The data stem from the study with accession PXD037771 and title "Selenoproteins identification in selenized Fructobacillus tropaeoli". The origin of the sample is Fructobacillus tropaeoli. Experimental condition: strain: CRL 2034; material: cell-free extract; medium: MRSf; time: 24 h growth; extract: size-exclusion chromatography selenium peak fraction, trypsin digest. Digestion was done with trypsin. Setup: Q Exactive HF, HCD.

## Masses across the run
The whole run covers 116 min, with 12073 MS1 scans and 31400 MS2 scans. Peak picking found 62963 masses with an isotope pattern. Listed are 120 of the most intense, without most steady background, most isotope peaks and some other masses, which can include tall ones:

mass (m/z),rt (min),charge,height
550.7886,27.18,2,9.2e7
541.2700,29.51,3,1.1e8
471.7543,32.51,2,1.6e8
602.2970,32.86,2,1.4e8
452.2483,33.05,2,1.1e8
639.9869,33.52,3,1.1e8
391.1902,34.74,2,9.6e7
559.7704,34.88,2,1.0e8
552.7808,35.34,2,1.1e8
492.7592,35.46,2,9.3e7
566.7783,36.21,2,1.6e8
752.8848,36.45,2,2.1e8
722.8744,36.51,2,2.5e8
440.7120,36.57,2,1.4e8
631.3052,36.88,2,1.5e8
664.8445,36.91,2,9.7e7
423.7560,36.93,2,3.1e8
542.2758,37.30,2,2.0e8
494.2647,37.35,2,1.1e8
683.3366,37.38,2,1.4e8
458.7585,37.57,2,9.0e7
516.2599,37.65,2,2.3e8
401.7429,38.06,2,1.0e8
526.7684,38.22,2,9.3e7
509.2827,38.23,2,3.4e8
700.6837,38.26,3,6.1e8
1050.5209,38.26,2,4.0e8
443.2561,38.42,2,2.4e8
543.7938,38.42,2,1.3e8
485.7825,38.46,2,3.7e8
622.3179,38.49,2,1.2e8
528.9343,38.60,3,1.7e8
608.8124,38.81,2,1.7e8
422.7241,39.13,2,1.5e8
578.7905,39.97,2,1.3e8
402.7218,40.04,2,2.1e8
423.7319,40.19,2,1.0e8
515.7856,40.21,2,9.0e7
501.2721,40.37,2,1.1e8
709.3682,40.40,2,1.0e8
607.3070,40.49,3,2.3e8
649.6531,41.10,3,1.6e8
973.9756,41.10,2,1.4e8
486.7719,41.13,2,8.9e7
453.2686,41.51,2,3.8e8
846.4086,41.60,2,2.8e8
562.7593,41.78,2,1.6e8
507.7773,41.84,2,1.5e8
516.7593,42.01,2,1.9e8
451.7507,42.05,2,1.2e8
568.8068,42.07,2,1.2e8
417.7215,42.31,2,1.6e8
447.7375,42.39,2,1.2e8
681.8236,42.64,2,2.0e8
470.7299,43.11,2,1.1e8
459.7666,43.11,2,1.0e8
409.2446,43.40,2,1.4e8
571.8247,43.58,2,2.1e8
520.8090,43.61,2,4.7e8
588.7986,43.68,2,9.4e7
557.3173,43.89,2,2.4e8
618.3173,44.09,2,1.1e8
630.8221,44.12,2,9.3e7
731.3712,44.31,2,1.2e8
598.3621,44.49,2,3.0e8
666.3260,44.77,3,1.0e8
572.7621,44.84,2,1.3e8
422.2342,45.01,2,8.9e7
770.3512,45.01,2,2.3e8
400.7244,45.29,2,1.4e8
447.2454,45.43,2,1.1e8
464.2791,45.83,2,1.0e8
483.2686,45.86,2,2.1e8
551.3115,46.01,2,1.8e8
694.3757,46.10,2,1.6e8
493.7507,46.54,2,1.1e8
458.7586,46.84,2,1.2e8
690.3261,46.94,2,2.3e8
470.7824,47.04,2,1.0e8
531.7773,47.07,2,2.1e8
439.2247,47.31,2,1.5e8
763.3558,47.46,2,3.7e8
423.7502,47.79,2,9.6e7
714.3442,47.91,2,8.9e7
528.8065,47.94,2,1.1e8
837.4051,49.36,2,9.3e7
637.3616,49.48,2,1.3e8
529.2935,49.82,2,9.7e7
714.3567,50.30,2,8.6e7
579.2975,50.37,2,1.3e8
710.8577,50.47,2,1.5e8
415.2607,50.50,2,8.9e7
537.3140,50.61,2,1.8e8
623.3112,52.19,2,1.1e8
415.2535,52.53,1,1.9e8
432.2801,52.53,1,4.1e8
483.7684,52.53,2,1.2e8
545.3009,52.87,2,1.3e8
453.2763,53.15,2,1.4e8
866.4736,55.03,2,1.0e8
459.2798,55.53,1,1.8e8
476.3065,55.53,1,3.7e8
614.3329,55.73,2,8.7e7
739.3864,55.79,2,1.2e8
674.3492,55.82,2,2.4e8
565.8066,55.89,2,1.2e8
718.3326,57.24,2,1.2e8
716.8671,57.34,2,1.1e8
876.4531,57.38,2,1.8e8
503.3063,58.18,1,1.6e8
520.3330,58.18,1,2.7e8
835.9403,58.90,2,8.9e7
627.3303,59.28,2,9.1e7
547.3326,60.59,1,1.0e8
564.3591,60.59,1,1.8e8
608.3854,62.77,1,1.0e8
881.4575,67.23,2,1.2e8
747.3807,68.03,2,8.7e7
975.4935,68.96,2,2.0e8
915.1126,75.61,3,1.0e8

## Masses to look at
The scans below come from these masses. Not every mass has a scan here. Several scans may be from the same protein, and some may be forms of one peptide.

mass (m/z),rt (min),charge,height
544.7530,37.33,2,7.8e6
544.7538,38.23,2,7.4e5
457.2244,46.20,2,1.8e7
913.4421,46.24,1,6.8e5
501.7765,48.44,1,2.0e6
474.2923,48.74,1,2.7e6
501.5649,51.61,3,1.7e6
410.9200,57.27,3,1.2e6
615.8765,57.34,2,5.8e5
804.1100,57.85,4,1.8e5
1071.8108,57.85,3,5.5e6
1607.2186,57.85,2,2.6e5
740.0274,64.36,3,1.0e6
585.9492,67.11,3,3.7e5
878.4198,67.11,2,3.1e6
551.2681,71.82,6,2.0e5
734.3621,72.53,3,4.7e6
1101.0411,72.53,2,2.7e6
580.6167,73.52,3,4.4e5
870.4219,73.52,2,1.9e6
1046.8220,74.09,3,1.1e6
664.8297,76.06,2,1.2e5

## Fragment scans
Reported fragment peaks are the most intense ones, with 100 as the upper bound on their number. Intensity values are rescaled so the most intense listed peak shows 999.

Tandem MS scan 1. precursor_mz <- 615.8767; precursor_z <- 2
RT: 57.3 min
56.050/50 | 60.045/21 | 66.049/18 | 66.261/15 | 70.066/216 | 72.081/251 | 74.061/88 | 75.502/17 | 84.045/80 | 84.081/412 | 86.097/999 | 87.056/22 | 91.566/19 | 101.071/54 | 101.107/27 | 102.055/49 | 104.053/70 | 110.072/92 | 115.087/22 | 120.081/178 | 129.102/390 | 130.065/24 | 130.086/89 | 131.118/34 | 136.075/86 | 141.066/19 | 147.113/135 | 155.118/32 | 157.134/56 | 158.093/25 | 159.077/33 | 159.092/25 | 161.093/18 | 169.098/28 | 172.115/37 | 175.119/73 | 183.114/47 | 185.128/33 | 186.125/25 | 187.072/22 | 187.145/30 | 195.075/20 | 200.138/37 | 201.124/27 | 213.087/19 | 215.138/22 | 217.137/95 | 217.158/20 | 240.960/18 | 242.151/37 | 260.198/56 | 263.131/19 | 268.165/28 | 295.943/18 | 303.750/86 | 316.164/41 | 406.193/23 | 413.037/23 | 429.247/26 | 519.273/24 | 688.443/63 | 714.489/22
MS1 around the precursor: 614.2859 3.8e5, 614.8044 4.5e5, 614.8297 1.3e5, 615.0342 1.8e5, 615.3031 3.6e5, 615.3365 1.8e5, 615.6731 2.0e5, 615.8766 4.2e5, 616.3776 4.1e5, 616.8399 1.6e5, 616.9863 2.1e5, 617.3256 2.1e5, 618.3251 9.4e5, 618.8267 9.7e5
Best candidate: KATELPAFIIK (90%)
From: UDP-galactopyranose mutase (Glf) (R53137_KAKDMLNK_00475, A0ABM9MQX2)
Explained peaks: 70.066 imm P, 74.061 imm T, 84.045 imm E-H2O, 84.081 imm K-NH3, 86.097 imm L/I, 101.107 a1+, 102.055 imm E, 120.081 imm F, 129.102 y1-H2O+, 130.086 y1-NH3+, 147.113 y1+, 183.114 b2-NH3+, 200.138 b2+, 260.198 y2+, 316.164 PAF internal, 429.247 LPAF internal, 688.443 y6+

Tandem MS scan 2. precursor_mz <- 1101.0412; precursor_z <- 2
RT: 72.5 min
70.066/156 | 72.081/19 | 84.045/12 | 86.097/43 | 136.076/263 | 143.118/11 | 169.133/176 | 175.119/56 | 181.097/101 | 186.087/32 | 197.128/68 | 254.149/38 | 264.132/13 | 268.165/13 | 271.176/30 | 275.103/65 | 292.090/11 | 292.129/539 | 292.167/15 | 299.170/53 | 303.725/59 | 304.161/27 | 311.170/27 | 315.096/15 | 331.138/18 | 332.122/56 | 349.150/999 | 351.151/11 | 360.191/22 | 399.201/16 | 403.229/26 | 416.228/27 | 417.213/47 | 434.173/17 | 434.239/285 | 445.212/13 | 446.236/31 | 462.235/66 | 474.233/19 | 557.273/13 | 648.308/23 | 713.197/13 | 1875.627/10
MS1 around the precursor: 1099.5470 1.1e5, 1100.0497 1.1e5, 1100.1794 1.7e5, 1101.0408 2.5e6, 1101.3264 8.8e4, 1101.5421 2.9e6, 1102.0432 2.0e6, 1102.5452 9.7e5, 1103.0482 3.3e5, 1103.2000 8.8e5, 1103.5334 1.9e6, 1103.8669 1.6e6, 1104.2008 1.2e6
Best candidate: YQGIPVGGYTQIFENMVER (90%)
From: UDP-galactopyranose mutase (Glf) (R53137_KAKDMLNK_00475, A0ABM9MQX2)
Explained peaks: 70.066 imm P, 72.081 imm V, 84.045 imm E-H2O, 86.097 imm L/I, 136.076 imm Y, 169.133 PV-CO internal, 175.119 y1+, 186.087 QG internal, 197.128 PV internal, 254.149 PVG internal, 264.132 a2+, 268.165 GIP internal, 275.103 b2-NH3+, 292.129 b2+, 299.170 QGI internal, 304.161 y2+, 311.170 PVGG internal, 331.138 b3-H2O+, 332.122 b3-NH3+, 349.150 b3+, 403.229 y3+, 434.239 a4+, 445.212 b4-NH3+, 462.235 b4+, 474.233 PVGGY internal, 648.308 y5+

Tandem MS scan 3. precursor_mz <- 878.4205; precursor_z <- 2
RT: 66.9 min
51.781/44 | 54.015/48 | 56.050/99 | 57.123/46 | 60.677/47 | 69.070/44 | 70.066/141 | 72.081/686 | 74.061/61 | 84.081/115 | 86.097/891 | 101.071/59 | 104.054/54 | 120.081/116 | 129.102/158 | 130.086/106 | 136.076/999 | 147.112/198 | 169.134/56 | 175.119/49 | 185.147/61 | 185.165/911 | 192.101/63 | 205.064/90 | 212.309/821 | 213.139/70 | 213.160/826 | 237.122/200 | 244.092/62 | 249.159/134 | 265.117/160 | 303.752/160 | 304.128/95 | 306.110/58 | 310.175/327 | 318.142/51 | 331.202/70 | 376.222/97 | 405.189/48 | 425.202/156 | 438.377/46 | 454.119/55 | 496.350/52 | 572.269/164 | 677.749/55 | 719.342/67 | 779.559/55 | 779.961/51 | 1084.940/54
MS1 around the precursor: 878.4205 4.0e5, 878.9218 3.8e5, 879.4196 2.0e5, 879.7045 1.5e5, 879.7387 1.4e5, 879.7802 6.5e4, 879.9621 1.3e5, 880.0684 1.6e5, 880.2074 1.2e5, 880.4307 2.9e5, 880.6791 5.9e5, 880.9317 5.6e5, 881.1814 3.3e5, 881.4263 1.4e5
Best candidate: VLYTGM[Oxidation]IDQFFDYK (99%)
From: UDP-galactopyranose mutase (Glf) (R53137_KAKDMLNK_00475, A0ABM9MQX2)
Explained peaks: 72.081 imm V, 74.061 imm T, 84.081 imm K-NH3, 86.097 imm L/I, 101.071 imm Q, 104.054 imm M, 120.081 imm F, 129.102 y1-H2O+, 130.086 y1-NH3+, 136.076 imm Y, 147.112 y1+, 185.165 a2+, 205.064 GM[Oxidation] internal, 213.160 b2+, 237.122 YT-CO internal, 244.092 DQ internal, 265.117 YT internal, 306.110 TGM[Oxidation] internal, 310.175 y2+, 376.222 b3+, 425.202 y3+, 572.269 y4+, 719.342 y5+

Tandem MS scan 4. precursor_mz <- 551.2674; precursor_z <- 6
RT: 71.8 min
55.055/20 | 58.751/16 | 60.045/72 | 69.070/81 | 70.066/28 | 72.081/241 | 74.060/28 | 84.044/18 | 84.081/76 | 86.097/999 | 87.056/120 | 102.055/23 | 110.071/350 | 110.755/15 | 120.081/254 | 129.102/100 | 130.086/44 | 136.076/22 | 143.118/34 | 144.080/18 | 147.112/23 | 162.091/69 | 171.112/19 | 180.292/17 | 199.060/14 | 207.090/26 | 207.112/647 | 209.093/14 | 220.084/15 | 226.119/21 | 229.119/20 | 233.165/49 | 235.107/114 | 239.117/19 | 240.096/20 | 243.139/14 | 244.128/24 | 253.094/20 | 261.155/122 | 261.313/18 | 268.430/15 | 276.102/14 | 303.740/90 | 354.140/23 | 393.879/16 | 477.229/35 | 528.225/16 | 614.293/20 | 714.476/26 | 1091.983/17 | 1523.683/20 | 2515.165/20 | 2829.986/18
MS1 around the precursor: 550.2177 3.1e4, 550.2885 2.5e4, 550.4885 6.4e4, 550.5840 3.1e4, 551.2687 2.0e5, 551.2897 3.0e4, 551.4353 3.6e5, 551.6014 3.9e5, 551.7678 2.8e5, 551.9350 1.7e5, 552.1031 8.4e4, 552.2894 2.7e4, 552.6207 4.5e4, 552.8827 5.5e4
Best candidate: SFIGGNTHTHVENGITVHDFGAHIFHTDNK (60%)
From: UDP-galactopyranose mutase (Glf) (R53137_KAKDMLNK_00475, A0ABM9MQX2), if the peptide is right
Explained peaks: 60.045 a1+, 72.081 imm V, 74.060 y1++, 84.044 imm E-H2O, 84.081 imm K-NH3, 86.097 imm L/I, 87.056 imm N, 102.055 imm E, 110.071 imm H, 120.081 imm F, 129.102 y1-H2O+, 130.086 y1-NH3+, 143.118 IG-CO internal, 147.112 y1+, 171.112 IG internal, 207.112 a2+, 229.119 VE internal, 235.107 b2+, 239.117 y4++, 244.128 y2-NH3+, 253.094 HD internal, 261.155 y2+, 354.140 HTD internal, 477.229 y4+, 614.293 y5+

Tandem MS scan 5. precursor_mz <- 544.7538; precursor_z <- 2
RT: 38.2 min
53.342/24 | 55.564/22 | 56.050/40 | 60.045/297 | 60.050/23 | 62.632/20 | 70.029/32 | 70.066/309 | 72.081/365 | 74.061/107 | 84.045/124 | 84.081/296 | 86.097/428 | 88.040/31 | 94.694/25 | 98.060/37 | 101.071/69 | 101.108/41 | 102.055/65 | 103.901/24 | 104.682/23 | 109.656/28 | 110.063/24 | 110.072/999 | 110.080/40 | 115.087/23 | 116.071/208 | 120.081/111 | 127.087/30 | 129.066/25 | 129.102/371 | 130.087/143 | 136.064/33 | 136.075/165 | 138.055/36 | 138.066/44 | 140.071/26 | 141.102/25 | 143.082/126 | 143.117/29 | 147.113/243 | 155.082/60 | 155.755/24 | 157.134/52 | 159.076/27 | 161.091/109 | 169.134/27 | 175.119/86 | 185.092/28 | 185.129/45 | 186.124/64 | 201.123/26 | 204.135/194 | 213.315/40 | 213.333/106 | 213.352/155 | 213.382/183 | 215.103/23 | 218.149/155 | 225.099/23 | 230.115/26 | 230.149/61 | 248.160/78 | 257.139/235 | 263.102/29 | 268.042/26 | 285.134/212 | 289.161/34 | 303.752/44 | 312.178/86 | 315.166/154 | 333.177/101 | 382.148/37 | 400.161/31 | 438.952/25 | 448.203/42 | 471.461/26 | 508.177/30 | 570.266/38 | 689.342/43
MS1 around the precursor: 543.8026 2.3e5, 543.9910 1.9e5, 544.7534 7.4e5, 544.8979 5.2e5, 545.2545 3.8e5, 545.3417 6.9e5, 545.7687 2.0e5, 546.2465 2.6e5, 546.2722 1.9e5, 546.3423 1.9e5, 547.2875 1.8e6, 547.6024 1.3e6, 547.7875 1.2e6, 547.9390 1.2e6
Best candidate: HFDGLADEGK (99%)
From: UDP-galactopyranose mutase (Glf) (R53137_KAKDMLNK_00475, A0ABM9MQX2)
Explained peaks: 84.045 imm E-H2O, 84.081 imm K-NH3, 86.097 imm L/I, 88.040 imm D, 101.108 imm K, 102.055 imm E, 110.072 imm H, 120.081 imm F, 129.102 y1-H2O+, 130.087 y1-NH3+, 147.113 y1+, 186.124 y2-H2O+, 204.135 y2+, 257.139 a2+, 285.134 b2+, 315.166 y3-H2O+, 333.177 y3+, 382.148 b3-H2O+, 400.161 b3+, 448.203 y4+, 570.266 b5+, 689.342 y7+

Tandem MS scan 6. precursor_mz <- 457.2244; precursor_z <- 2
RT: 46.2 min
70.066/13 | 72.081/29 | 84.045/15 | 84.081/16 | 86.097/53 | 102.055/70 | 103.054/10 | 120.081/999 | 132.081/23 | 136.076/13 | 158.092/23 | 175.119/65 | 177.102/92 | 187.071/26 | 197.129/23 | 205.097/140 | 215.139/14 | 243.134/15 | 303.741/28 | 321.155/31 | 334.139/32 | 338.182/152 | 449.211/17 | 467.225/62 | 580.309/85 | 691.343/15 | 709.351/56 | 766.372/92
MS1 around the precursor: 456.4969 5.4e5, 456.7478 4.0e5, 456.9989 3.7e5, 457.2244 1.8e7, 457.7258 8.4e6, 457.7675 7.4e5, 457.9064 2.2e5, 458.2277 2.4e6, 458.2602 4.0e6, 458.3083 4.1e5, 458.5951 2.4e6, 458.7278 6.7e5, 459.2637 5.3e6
Best candidate: FGELEYR (99%)
From: UDP-galactopyranose mutase (Glf) (R53137_KAKDMLNK_00475, A0ABM9MQX2)
Explained peaks: 84.045 imm E-H2O, 86.097 imm L/I, 102.055 imm E, 120.081 imm F, 136.076 imm Y, 158.092 y1-NH3+, 175.119 y1+, 177.102 a2+, 187.071 GE internal, 205.097 b2+, 215.139 EL-CO internal, 243.134 EL internal, 321.155 y2-NH3+, 334.139 b3+, 338.182 y2+, 449.211 y3-H2O+, 467.225 y3+, 580.309 y4+, 691.343 y5-H2O+, 709.351 y5+, 766.372 y6+

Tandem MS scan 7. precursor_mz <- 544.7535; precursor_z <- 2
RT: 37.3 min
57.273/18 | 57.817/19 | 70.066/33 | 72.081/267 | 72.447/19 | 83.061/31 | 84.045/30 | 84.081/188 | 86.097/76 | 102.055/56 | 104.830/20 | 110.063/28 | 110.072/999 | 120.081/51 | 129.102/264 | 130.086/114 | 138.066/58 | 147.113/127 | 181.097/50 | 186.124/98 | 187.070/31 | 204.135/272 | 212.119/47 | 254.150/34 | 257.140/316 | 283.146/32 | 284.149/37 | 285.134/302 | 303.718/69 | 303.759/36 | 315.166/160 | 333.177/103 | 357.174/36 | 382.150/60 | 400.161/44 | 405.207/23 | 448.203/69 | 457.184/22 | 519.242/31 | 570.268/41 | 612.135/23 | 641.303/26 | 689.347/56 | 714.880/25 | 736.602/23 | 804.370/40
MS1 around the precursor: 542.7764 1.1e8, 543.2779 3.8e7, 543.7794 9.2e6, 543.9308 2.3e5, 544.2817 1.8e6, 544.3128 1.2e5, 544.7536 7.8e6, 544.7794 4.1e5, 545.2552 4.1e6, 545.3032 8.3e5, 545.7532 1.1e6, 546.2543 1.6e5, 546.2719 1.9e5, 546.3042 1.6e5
Same precursor as scan 5. Shared peaks include scan 5's b2+, b3+, b5+, y1+, y2+, y3+, y4+ and y7+.
Best candidate: HFDGLADEGK (99%)
From: UDP-galactopyranose mutase (Glf) (R53137_KAKDMLNK_00475, A0ABM9MQX2)
Explained peaks: 84.045 imm E-H2O, 84.081 imm K-NH3, 86.097 imm L/I, 102.055 imm E, 110.072 imm H, 120.081 imm F, 129.102 y1-H2O+, 130.086 y1-NH3+, 147.113 y1+, 186.124 y2-H2O+, 187.070 AD internal, 204.135 y2+, 257.140 a2+, 285.134 b2+, 315.166 y3-H2O+, 333.177 y3+, 382.150 b3-H2O+, 400.161 b3+, 448.203 y4+, 457.184 b4+, 519.242 y5+, 570.268 b5+, 641.303 b6+, 689.347 y7+, 804.370 y8+

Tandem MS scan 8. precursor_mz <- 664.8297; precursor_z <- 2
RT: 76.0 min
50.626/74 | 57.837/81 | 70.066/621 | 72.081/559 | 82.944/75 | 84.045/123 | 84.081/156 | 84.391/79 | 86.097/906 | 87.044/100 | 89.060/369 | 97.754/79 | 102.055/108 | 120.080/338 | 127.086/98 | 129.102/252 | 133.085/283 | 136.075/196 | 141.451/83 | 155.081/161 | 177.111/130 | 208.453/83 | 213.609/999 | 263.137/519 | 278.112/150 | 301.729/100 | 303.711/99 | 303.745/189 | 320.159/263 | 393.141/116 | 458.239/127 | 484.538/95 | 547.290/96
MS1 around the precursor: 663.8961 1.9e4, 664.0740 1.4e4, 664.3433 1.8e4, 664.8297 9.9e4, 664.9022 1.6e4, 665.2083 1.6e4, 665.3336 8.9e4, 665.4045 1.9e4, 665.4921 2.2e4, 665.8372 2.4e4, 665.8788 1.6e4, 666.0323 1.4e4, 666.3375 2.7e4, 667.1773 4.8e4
Best candidate: NYDYLIVGAGPF (65%)
From: UDP-galactopyranose mutase (Glf) (R53137_KAKDMLNK_00475, A0ABM9MQX2), if the peptide is right
Explained peaks: 70.066 imm P, 72.081 imm V, 86.097 imm L/I, 120.080 imm F, 127.086 GP-CO internal, 136.075 imm Y, 155.081 GP internal, 263.137 y2+, 278.112 b2+, 320.159 y3+, 393.141 b3+, 547.290 y6+

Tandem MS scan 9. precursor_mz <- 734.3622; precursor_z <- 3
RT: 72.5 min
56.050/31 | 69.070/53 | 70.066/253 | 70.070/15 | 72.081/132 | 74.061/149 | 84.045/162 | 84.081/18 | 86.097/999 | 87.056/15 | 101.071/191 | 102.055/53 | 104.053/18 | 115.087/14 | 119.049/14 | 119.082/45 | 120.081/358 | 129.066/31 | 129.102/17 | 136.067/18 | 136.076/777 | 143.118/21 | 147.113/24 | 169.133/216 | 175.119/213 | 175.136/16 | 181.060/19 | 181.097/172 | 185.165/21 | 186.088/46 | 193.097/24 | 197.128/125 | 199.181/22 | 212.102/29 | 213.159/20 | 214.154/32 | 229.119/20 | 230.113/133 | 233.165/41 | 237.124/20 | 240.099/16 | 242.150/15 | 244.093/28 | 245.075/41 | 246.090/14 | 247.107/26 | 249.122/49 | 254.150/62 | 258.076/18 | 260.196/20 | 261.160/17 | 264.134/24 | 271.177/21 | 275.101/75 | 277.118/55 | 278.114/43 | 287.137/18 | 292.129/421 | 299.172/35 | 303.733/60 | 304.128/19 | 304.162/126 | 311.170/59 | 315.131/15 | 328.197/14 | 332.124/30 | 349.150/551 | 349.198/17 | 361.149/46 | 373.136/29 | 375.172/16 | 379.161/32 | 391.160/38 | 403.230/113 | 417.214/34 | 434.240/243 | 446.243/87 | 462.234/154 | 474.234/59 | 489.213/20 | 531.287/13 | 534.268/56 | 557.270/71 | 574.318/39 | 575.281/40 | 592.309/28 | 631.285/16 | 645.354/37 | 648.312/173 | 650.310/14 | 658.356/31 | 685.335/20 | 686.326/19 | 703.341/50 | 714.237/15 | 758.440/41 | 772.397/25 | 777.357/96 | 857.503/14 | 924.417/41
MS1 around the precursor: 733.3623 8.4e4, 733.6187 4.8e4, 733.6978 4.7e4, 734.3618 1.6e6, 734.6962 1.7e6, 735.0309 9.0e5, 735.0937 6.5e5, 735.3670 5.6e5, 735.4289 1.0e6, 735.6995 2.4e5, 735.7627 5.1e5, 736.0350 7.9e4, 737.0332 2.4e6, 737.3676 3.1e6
Same neutral mass as scan 2, in a different charge state and at about the same time. Recurring here: that scan's b2+, b3+, b4+, y1+, y2+, y3+ and y5+.
Best candidate: YQGIPVGGYTQIFENMVER (99%)
From: UDP-galactopyranose mutase (Glf) (R53137_KAKDMLNK_00475, A0ABM9MQX2)
Explained peaks: 70.066 imm P, 72.081 imm V, 74.061 imm T, 84.045 imm E-H2O, 86.097 imm L/I, 87.056 imm N, 101.071 imm Q, 102.055 imm E, 104.053 imm M, 120.081 imm F, 136.076 imm Y, 169.133 PV-CO internal, 175.119 y1+, 186.088 QG internal, 197.128 PV internal, 212.102 TQ-H2O internal, 214.154 QI-CO internal, 229.119 VE internal, 230.113 TQ internal, 233.165 IF-CO internal, 242.150 QI internal, 244.093 EN internal, 246.090 NM internal, 249.122 FE-CO internal, 254.150 PVG internal, 261.160 IF internal, 264.134 a2+, 275.101 b2-NH3+, 277.118 FE internal, 278.114 GGY internal, 287.137 y2-NH3+, 292.129 b2+, 299.172 QGI internal, 304.162 y2+, 311.170 PVGG internal, 332.124 b3-NH3+, 349.150 b3+, 379.161 GGYT internal, 391.160 FEN internal, 403.230 y3+, 434.240 a4+, 462.234 b4+, 474.234 PVGGY internal, 534.268 y4+, 575.281 PVGGYT internal, 631.285 y5-NH3+, 648.312 y5+, 658.356 b6+, 772.397 b8+, 777.357 y6+, 924.417 y7+

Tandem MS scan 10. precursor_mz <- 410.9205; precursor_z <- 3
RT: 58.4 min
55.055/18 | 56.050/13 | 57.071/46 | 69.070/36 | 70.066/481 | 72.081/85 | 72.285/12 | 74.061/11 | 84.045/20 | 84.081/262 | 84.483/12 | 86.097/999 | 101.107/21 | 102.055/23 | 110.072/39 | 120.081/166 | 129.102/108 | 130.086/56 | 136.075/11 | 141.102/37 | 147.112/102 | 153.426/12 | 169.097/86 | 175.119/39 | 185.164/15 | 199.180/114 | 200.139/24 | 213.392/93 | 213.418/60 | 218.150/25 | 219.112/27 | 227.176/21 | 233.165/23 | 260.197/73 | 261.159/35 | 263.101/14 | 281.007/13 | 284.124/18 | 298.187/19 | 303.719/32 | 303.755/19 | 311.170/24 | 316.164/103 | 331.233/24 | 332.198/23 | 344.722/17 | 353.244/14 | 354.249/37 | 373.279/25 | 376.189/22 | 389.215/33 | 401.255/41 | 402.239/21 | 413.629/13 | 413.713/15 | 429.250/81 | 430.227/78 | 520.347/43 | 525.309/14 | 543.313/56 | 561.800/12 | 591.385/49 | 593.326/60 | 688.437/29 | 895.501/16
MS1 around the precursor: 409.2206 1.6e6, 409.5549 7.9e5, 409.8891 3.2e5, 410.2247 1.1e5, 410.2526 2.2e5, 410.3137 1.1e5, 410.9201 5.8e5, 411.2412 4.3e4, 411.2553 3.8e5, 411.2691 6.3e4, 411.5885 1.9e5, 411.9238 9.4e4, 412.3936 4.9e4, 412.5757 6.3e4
Same neutral mass as scan 1, in a different charge state. The peaks in common include that scan's b2+, y1+, y2+ and y6+.
Best candidate: KATELPAFIIK (99%)
From: UDP-galactopyranose mutase (Glf) (R53137_KAKDMLNK_00475, A0ABM9MQX2)
Explained peaks: 70.066 imm P, 74.061 y1++, 84.045 imm E-H2O, 84.081 imm K-NH3, 86.097 imm L/I, 101.107 a1+, 102.055 imm E, 120.081 imm F, 129.102 y1-H2O+, 130.086 y1-NH3+, 141.102 PA-CO internal, 147.112 y1+, 169.097 PA internal, 199.180 II-CO internal, 200.139 b2+, 219.112 AF internal, 227.176 II internal, 233.165 FI-CO internal, 260.197 y2+, 261.159 FI internal, 316.164 PAF internal, 332.198 AFI internal, 344.722 y6++, 373.279 y3+, 429.250 LPAF internal, 430.227 b4+, 520.347 y4+, 543.313 b5+, 591.385 y5+, 688.437 y6+

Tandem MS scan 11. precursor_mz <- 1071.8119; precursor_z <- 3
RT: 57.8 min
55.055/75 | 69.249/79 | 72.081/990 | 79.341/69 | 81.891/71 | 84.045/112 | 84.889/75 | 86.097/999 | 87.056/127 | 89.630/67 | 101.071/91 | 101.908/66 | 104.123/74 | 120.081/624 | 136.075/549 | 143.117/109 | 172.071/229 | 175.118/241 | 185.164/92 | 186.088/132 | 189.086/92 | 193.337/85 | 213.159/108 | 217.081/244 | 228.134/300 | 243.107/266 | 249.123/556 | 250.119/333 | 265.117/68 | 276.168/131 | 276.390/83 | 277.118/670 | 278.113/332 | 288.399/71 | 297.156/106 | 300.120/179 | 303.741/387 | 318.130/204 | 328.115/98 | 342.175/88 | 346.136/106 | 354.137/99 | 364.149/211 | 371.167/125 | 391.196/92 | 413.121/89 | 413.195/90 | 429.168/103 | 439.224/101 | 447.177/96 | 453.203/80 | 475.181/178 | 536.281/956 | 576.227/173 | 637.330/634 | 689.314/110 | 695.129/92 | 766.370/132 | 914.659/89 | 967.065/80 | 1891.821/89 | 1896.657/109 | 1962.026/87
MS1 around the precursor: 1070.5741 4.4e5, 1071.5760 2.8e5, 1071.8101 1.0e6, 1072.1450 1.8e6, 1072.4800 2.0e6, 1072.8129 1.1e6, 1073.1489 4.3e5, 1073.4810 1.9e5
Best candidate: FESETIDSDNYQGNAVINYTDAETPYTR (90%)
From: UDP-galactopyranose mutase (Glf) (R53137_KAKDMLNK_00475, A0ABM9MQX2)
Explained peaks: 72.081 imm V, 84.045 imm E-H2O, 86.097 imm L/I, 87.056 imm N, 101.071 imm Q, 120.081 imm F, 136.075 imm Y, 172.071 GN internal, 175.118 y1+, 185.164 VI-CO internal, 186.088 QG internal, 189.086 ES-CO internal, 213.159 VI internal, 217.081 ES internal, 228.134 IN internal, 243.107 GNA internal, 249.123 a2+, 250.119 NY-CO internal, 265.117 YT internal, 276.168 y2+, 277.118 b2+, 278.113 NY internal, 300.120 SET-H2O internal, 318.130 SET internal, 342.175 GNAV internal, 346.136 b3-H2O+, 364.149 b3+, 371.167 QGNA internal, 391.196 INY internal, 439.224 y3+, 475.181 b4-H2O+, 536.281 y4+, 576.227 b5-H2O+, 637.330 y5+, 689.314 b6-H2O+, 766.370 y6+

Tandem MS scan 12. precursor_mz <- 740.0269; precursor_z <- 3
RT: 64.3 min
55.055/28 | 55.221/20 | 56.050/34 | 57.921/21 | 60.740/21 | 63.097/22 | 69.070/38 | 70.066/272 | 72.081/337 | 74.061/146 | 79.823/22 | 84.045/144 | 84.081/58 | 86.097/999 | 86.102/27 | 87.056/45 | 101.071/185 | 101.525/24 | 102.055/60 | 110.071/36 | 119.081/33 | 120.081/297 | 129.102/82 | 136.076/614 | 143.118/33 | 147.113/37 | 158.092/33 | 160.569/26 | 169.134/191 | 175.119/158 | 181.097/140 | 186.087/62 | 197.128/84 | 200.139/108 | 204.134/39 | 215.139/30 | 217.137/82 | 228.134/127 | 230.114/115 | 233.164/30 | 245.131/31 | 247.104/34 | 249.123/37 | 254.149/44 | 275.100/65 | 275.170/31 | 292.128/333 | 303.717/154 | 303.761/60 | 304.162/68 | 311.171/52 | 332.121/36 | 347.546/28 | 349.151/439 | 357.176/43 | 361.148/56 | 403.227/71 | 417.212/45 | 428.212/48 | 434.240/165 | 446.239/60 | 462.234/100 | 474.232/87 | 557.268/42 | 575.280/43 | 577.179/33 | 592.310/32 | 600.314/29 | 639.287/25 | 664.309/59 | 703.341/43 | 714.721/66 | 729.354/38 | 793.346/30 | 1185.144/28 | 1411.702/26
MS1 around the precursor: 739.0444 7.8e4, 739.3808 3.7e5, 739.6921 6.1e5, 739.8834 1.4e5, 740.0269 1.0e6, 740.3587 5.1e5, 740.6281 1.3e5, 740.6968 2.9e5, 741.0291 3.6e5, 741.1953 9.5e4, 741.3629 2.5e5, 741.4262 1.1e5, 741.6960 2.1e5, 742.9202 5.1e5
Best candidate: YQGIPVGGYTQIFENM[Oxidation]VER isolated at M+1 (90%)
From: UDP-galactopyranose mutase (Glf) (R53137_KAKDMLNK_00475, A0ABM9MQX2)
Explained peaks: 70.066 imm P, 72.081 imm V, 74.061 imm T, 84.045 imm E-H2O, 86.097 imm L/I, 87.056 imm N, 101.071 imm Q, 102.055 imm E, 120.081 imm F, 136.076 imm Y, 158.092 y1-NH3+, 169.134 PV-CO internal, 175.119 y1+, 186.087 QG internal, 197.128 PV internal, 230.114 TQ internal, 254.149 PVG internal, 275.100 b2-NH3+, 292.128 b2+, 304.162 y2+, 311.171 PVGG internal, 332.121 b3-NH3+, 349.151 b3+, 403.227 y3+, 434.240 a4+, 462.234 b4+, 474.232 PVGGY internal, 575.280 PVGGYT internal, 664.309 y5+, 729.354 y6-CH4SO+, 793.346 y6+

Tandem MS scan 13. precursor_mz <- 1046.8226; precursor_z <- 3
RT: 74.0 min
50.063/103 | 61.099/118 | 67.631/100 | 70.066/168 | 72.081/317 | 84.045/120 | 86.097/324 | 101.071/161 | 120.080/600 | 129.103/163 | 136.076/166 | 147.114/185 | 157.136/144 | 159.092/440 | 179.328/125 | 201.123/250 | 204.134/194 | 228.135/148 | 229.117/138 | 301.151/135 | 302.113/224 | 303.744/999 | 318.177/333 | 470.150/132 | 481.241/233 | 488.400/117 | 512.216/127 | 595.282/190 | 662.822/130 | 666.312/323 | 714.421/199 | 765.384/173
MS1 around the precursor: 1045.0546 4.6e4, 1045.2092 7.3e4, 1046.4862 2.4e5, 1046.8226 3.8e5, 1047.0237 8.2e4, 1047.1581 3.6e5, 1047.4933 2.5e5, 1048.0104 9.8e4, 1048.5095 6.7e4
Best candidate: EVWDYVQNFAEFNNFQNQVVANYNGK isolated at M+1 (85%)
From: UDP-galactopyranose mutase (Glf) (R53137_KAKDMLNK_00475, A0ABM9MQX2)
Explained peaks: 72.081 imm V, 84.045 imm E-H2O, 101.071 imm Q, 120.080 imm F, 129.103 y1-H2O+, 136.076 imm Y, 147.114 y1+, 159.092 imm W, 201.123 a2+, 204.134 y2+, 228.135 VQ internal, 229.117 b2+, 301.151 y3-NH3+, 302.113 WD internal, 318.177 y3+, 481.241 y4+, 512.216 b4-H2O+, 595.282 y5+, 666.312 y6+, 765.384 y7+

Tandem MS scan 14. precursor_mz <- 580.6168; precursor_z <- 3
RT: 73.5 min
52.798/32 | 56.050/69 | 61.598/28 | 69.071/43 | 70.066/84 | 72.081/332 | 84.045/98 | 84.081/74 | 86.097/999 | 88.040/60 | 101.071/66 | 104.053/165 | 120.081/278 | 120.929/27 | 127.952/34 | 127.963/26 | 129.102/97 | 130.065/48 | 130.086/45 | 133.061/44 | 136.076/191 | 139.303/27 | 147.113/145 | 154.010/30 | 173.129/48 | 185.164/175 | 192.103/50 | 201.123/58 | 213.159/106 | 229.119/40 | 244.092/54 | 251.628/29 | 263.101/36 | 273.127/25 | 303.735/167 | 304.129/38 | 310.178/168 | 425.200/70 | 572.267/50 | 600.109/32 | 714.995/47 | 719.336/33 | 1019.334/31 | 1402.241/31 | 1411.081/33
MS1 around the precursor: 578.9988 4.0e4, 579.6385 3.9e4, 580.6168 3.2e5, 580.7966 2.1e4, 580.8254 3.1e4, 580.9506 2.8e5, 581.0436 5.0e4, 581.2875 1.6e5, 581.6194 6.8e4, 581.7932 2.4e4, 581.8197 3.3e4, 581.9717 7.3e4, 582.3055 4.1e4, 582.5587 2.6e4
Against scan 3, this peptide measures about 16.00 Da lighter. The peaks in common include scan 3's b2+, y1+, y2+, y3+, y4+ and y5+.
Best candidate: VLYTGMIDQFFDYK (90%)
From: UDP-galactopyranose mutase (Glf) (R53137_KAKDMLNK_00475, A0ABM9MQX2)
Explained peaks: 72.081 imm V, 84.045 imm Q-NH3, 84.081 imm K-NH3, 86.097 imm L/I, 88.040 imm D, 101.071 imm Q, 104.053 imm M, 120.081 imm F, 129.102 y1-H2O+, 130.086 y1-NH3+, 136.076 imm Y, 147.113 y1+, 185.164 a2+, 201.123 ID-CO internal, 213.159 b2+, 229.119 ID internal, 244.092 DQ internal, 263.101 FD internal, 310.178 y2+, 425.200 y3+, 572.267 y4+, 719.336 y5+

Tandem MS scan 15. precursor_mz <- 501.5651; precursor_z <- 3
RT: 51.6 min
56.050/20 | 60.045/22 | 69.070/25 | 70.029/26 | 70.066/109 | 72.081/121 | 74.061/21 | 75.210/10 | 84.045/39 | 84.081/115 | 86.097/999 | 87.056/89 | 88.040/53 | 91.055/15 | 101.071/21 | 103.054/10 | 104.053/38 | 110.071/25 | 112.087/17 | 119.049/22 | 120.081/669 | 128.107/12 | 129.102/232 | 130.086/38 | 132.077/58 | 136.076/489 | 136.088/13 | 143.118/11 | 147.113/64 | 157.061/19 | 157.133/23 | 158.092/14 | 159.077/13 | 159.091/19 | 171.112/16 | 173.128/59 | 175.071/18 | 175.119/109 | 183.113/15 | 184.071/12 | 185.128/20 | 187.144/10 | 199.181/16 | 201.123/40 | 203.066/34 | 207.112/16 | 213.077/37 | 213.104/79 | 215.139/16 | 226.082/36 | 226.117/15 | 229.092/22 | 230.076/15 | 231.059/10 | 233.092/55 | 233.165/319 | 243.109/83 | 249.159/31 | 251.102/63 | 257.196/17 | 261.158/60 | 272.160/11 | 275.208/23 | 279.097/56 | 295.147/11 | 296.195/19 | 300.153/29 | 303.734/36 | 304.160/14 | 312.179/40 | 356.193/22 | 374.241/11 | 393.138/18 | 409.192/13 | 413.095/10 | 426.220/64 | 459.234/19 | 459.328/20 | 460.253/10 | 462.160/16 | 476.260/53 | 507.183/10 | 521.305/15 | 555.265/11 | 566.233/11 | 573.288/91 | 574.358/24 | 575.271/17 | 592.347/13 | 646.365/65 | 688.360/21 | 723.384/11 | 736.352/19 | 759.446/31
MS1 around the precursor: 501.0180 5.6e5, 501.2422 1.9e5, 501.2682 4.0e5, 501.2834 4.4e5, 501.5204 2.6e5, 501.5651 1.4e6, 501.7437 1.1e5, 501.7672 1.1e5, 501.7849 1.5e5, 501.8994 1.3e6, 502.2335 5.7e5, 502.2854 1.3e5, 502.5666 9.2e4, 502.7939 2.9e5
Best candidate: FIYDNNYFNHR (99%)
From: UDP-galactopyranose mutase (Glf) (R53137_KAKDMLNK_00475, A0ABM9MQX2)
Explained peaks: 86.097 imm L/I, 87.056 imm N, 88.040 imm D, 110.071 imm H, 112.087 imm R-NH3, 120.081 imm F, 136.076 imm Y, 158.092 y1-NH3+, 175.119 y1+, 229.092 NN internal, 230.076 DN internal, 233.165 a2+, 251.102 YD-CO internal, 261.158 b2+, 279.097 YD internal, 295.147 y2-NH3+, 312.179 y2+, 393.138 YDN internal, 409.192 y3-NH3+, 426.220 y3+, 507.183 YDNN internal, 573.288 y4+, 736.352 y5+

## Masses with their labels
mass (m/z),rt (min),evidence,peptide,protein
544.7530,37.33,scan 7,HFDGLADEGK,UDP-galactopyranose mutase (Glf) (A0ABM9MQX2)
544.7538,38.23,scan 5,HFDGLADEGK,UDP-galactopyranose mutase (Glf) (A0ABM9MQX2)
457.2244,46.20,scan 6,FGELEYR,UDP-galactopyranose mutase (Glf) (A0ABM9MQX2)
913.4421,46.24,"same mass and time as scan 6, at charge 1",FGELEYR,UDP-galactopyranose mutase (Glf) (A0ABM9MQX2)
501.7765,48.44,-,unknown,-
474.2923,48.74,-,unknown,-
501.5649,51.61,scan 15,FIYDNNYFNHR,UDP-galactopyranose mutase (Glf) (A0ABM9MQX2)
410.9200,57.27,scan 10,KATELPAFIIK,UDP-galactopyranose mutase (Glf) (A0ABM9MQX2)
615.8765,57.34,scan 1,KATELPAFIIK,UDP-galactopyranose mutase (Glf) (A0ABM9MQX2)
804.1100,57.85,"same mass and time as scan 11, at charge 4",FESETIDSDNYQGNAVINYTDAETPYTR,UDP-galactopyranose mutase (Glf) (A0ABM9MQX2)
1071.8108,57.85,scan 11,FESETIDSDNYQGNAVINYTDAETPYTR,UDP-galactopyranose mutase (Glf) (A0ABM9MQX2)
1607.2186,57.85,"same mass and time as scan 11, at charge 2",FESETIDSDNYQGNAVINYTDAETPYTR,UDP-galactopyranose mutase (Glf) (A0ABM9MQX2)
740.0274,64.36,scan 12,YQGIPVGGYTQIFENM[Oxidation]VER isolated at M+1,UDP-galactopyranose mutase (Glf) (A0ABM9MQX2)
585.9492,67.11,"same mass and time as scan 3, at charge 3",VLYTGM[Oxidation]IDQFFDYK,UDP-galactopyranose mutase (Glf) (A0ABM9MQX2)
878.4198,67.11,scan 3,VLYTGM[Oxidation]IDQFFDYK,UDP-galactopyranose mutase (Glf) (A0ABM9MQX2)
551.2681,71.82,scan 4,SFIGGNTHTHVENGITVHDFGAHIFHTDNK (uncertain),"UDP-galactopyranose mutase (Glf) (A0ABM9MQX2), if the peptide is right"
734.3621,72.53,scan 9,YQGIPVGGYTQIFENMVER,UDP-galactopyranose mutase (Glf) (A0ABM9MQX2)
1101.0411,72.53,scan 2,YQGIPVGGYTQIFENMVER,UDP-galactopyranose mutase (Glf) (A0ABM9MQX2)
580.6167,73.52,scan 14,VLYTGMIDQFFDYK,UDP-galactopyranose mutase (Glf) (A0ABM9MQX2)
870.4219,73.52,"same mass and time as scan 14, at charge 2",VLYTGMIDQFFDYK,UDP-galactopyranose mutase (Glf) (A0ABM9MQX2)
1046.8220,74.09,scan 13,EVWDYVQNFAEFNNFQNQVVANYNGK isolated at M+1,UDP-galactopyranose mutase (Glf) (A0ABM9MQX2)
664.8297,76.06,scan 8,NYDYLIVGAGPF (uncertain),"UDP-galactopyranose mutase (Glf) (A0ABM9MQX2), if the peptide is right"

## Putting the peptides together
- Scans 1, 2, 3, 5, 6, 7, 9, 10, 11, 12, 13, 14 and 15: 8 peptides of UDP-galactopyranose mutase (Glf) (R53137_KAKDMLNK_00475, A0ABM9MQX2). These scans cover residues 72-97, 171-181, 187-216, 243-263, 267-294 and 300-309 of its 396 residues. Scans 4 and 8 may belong here too.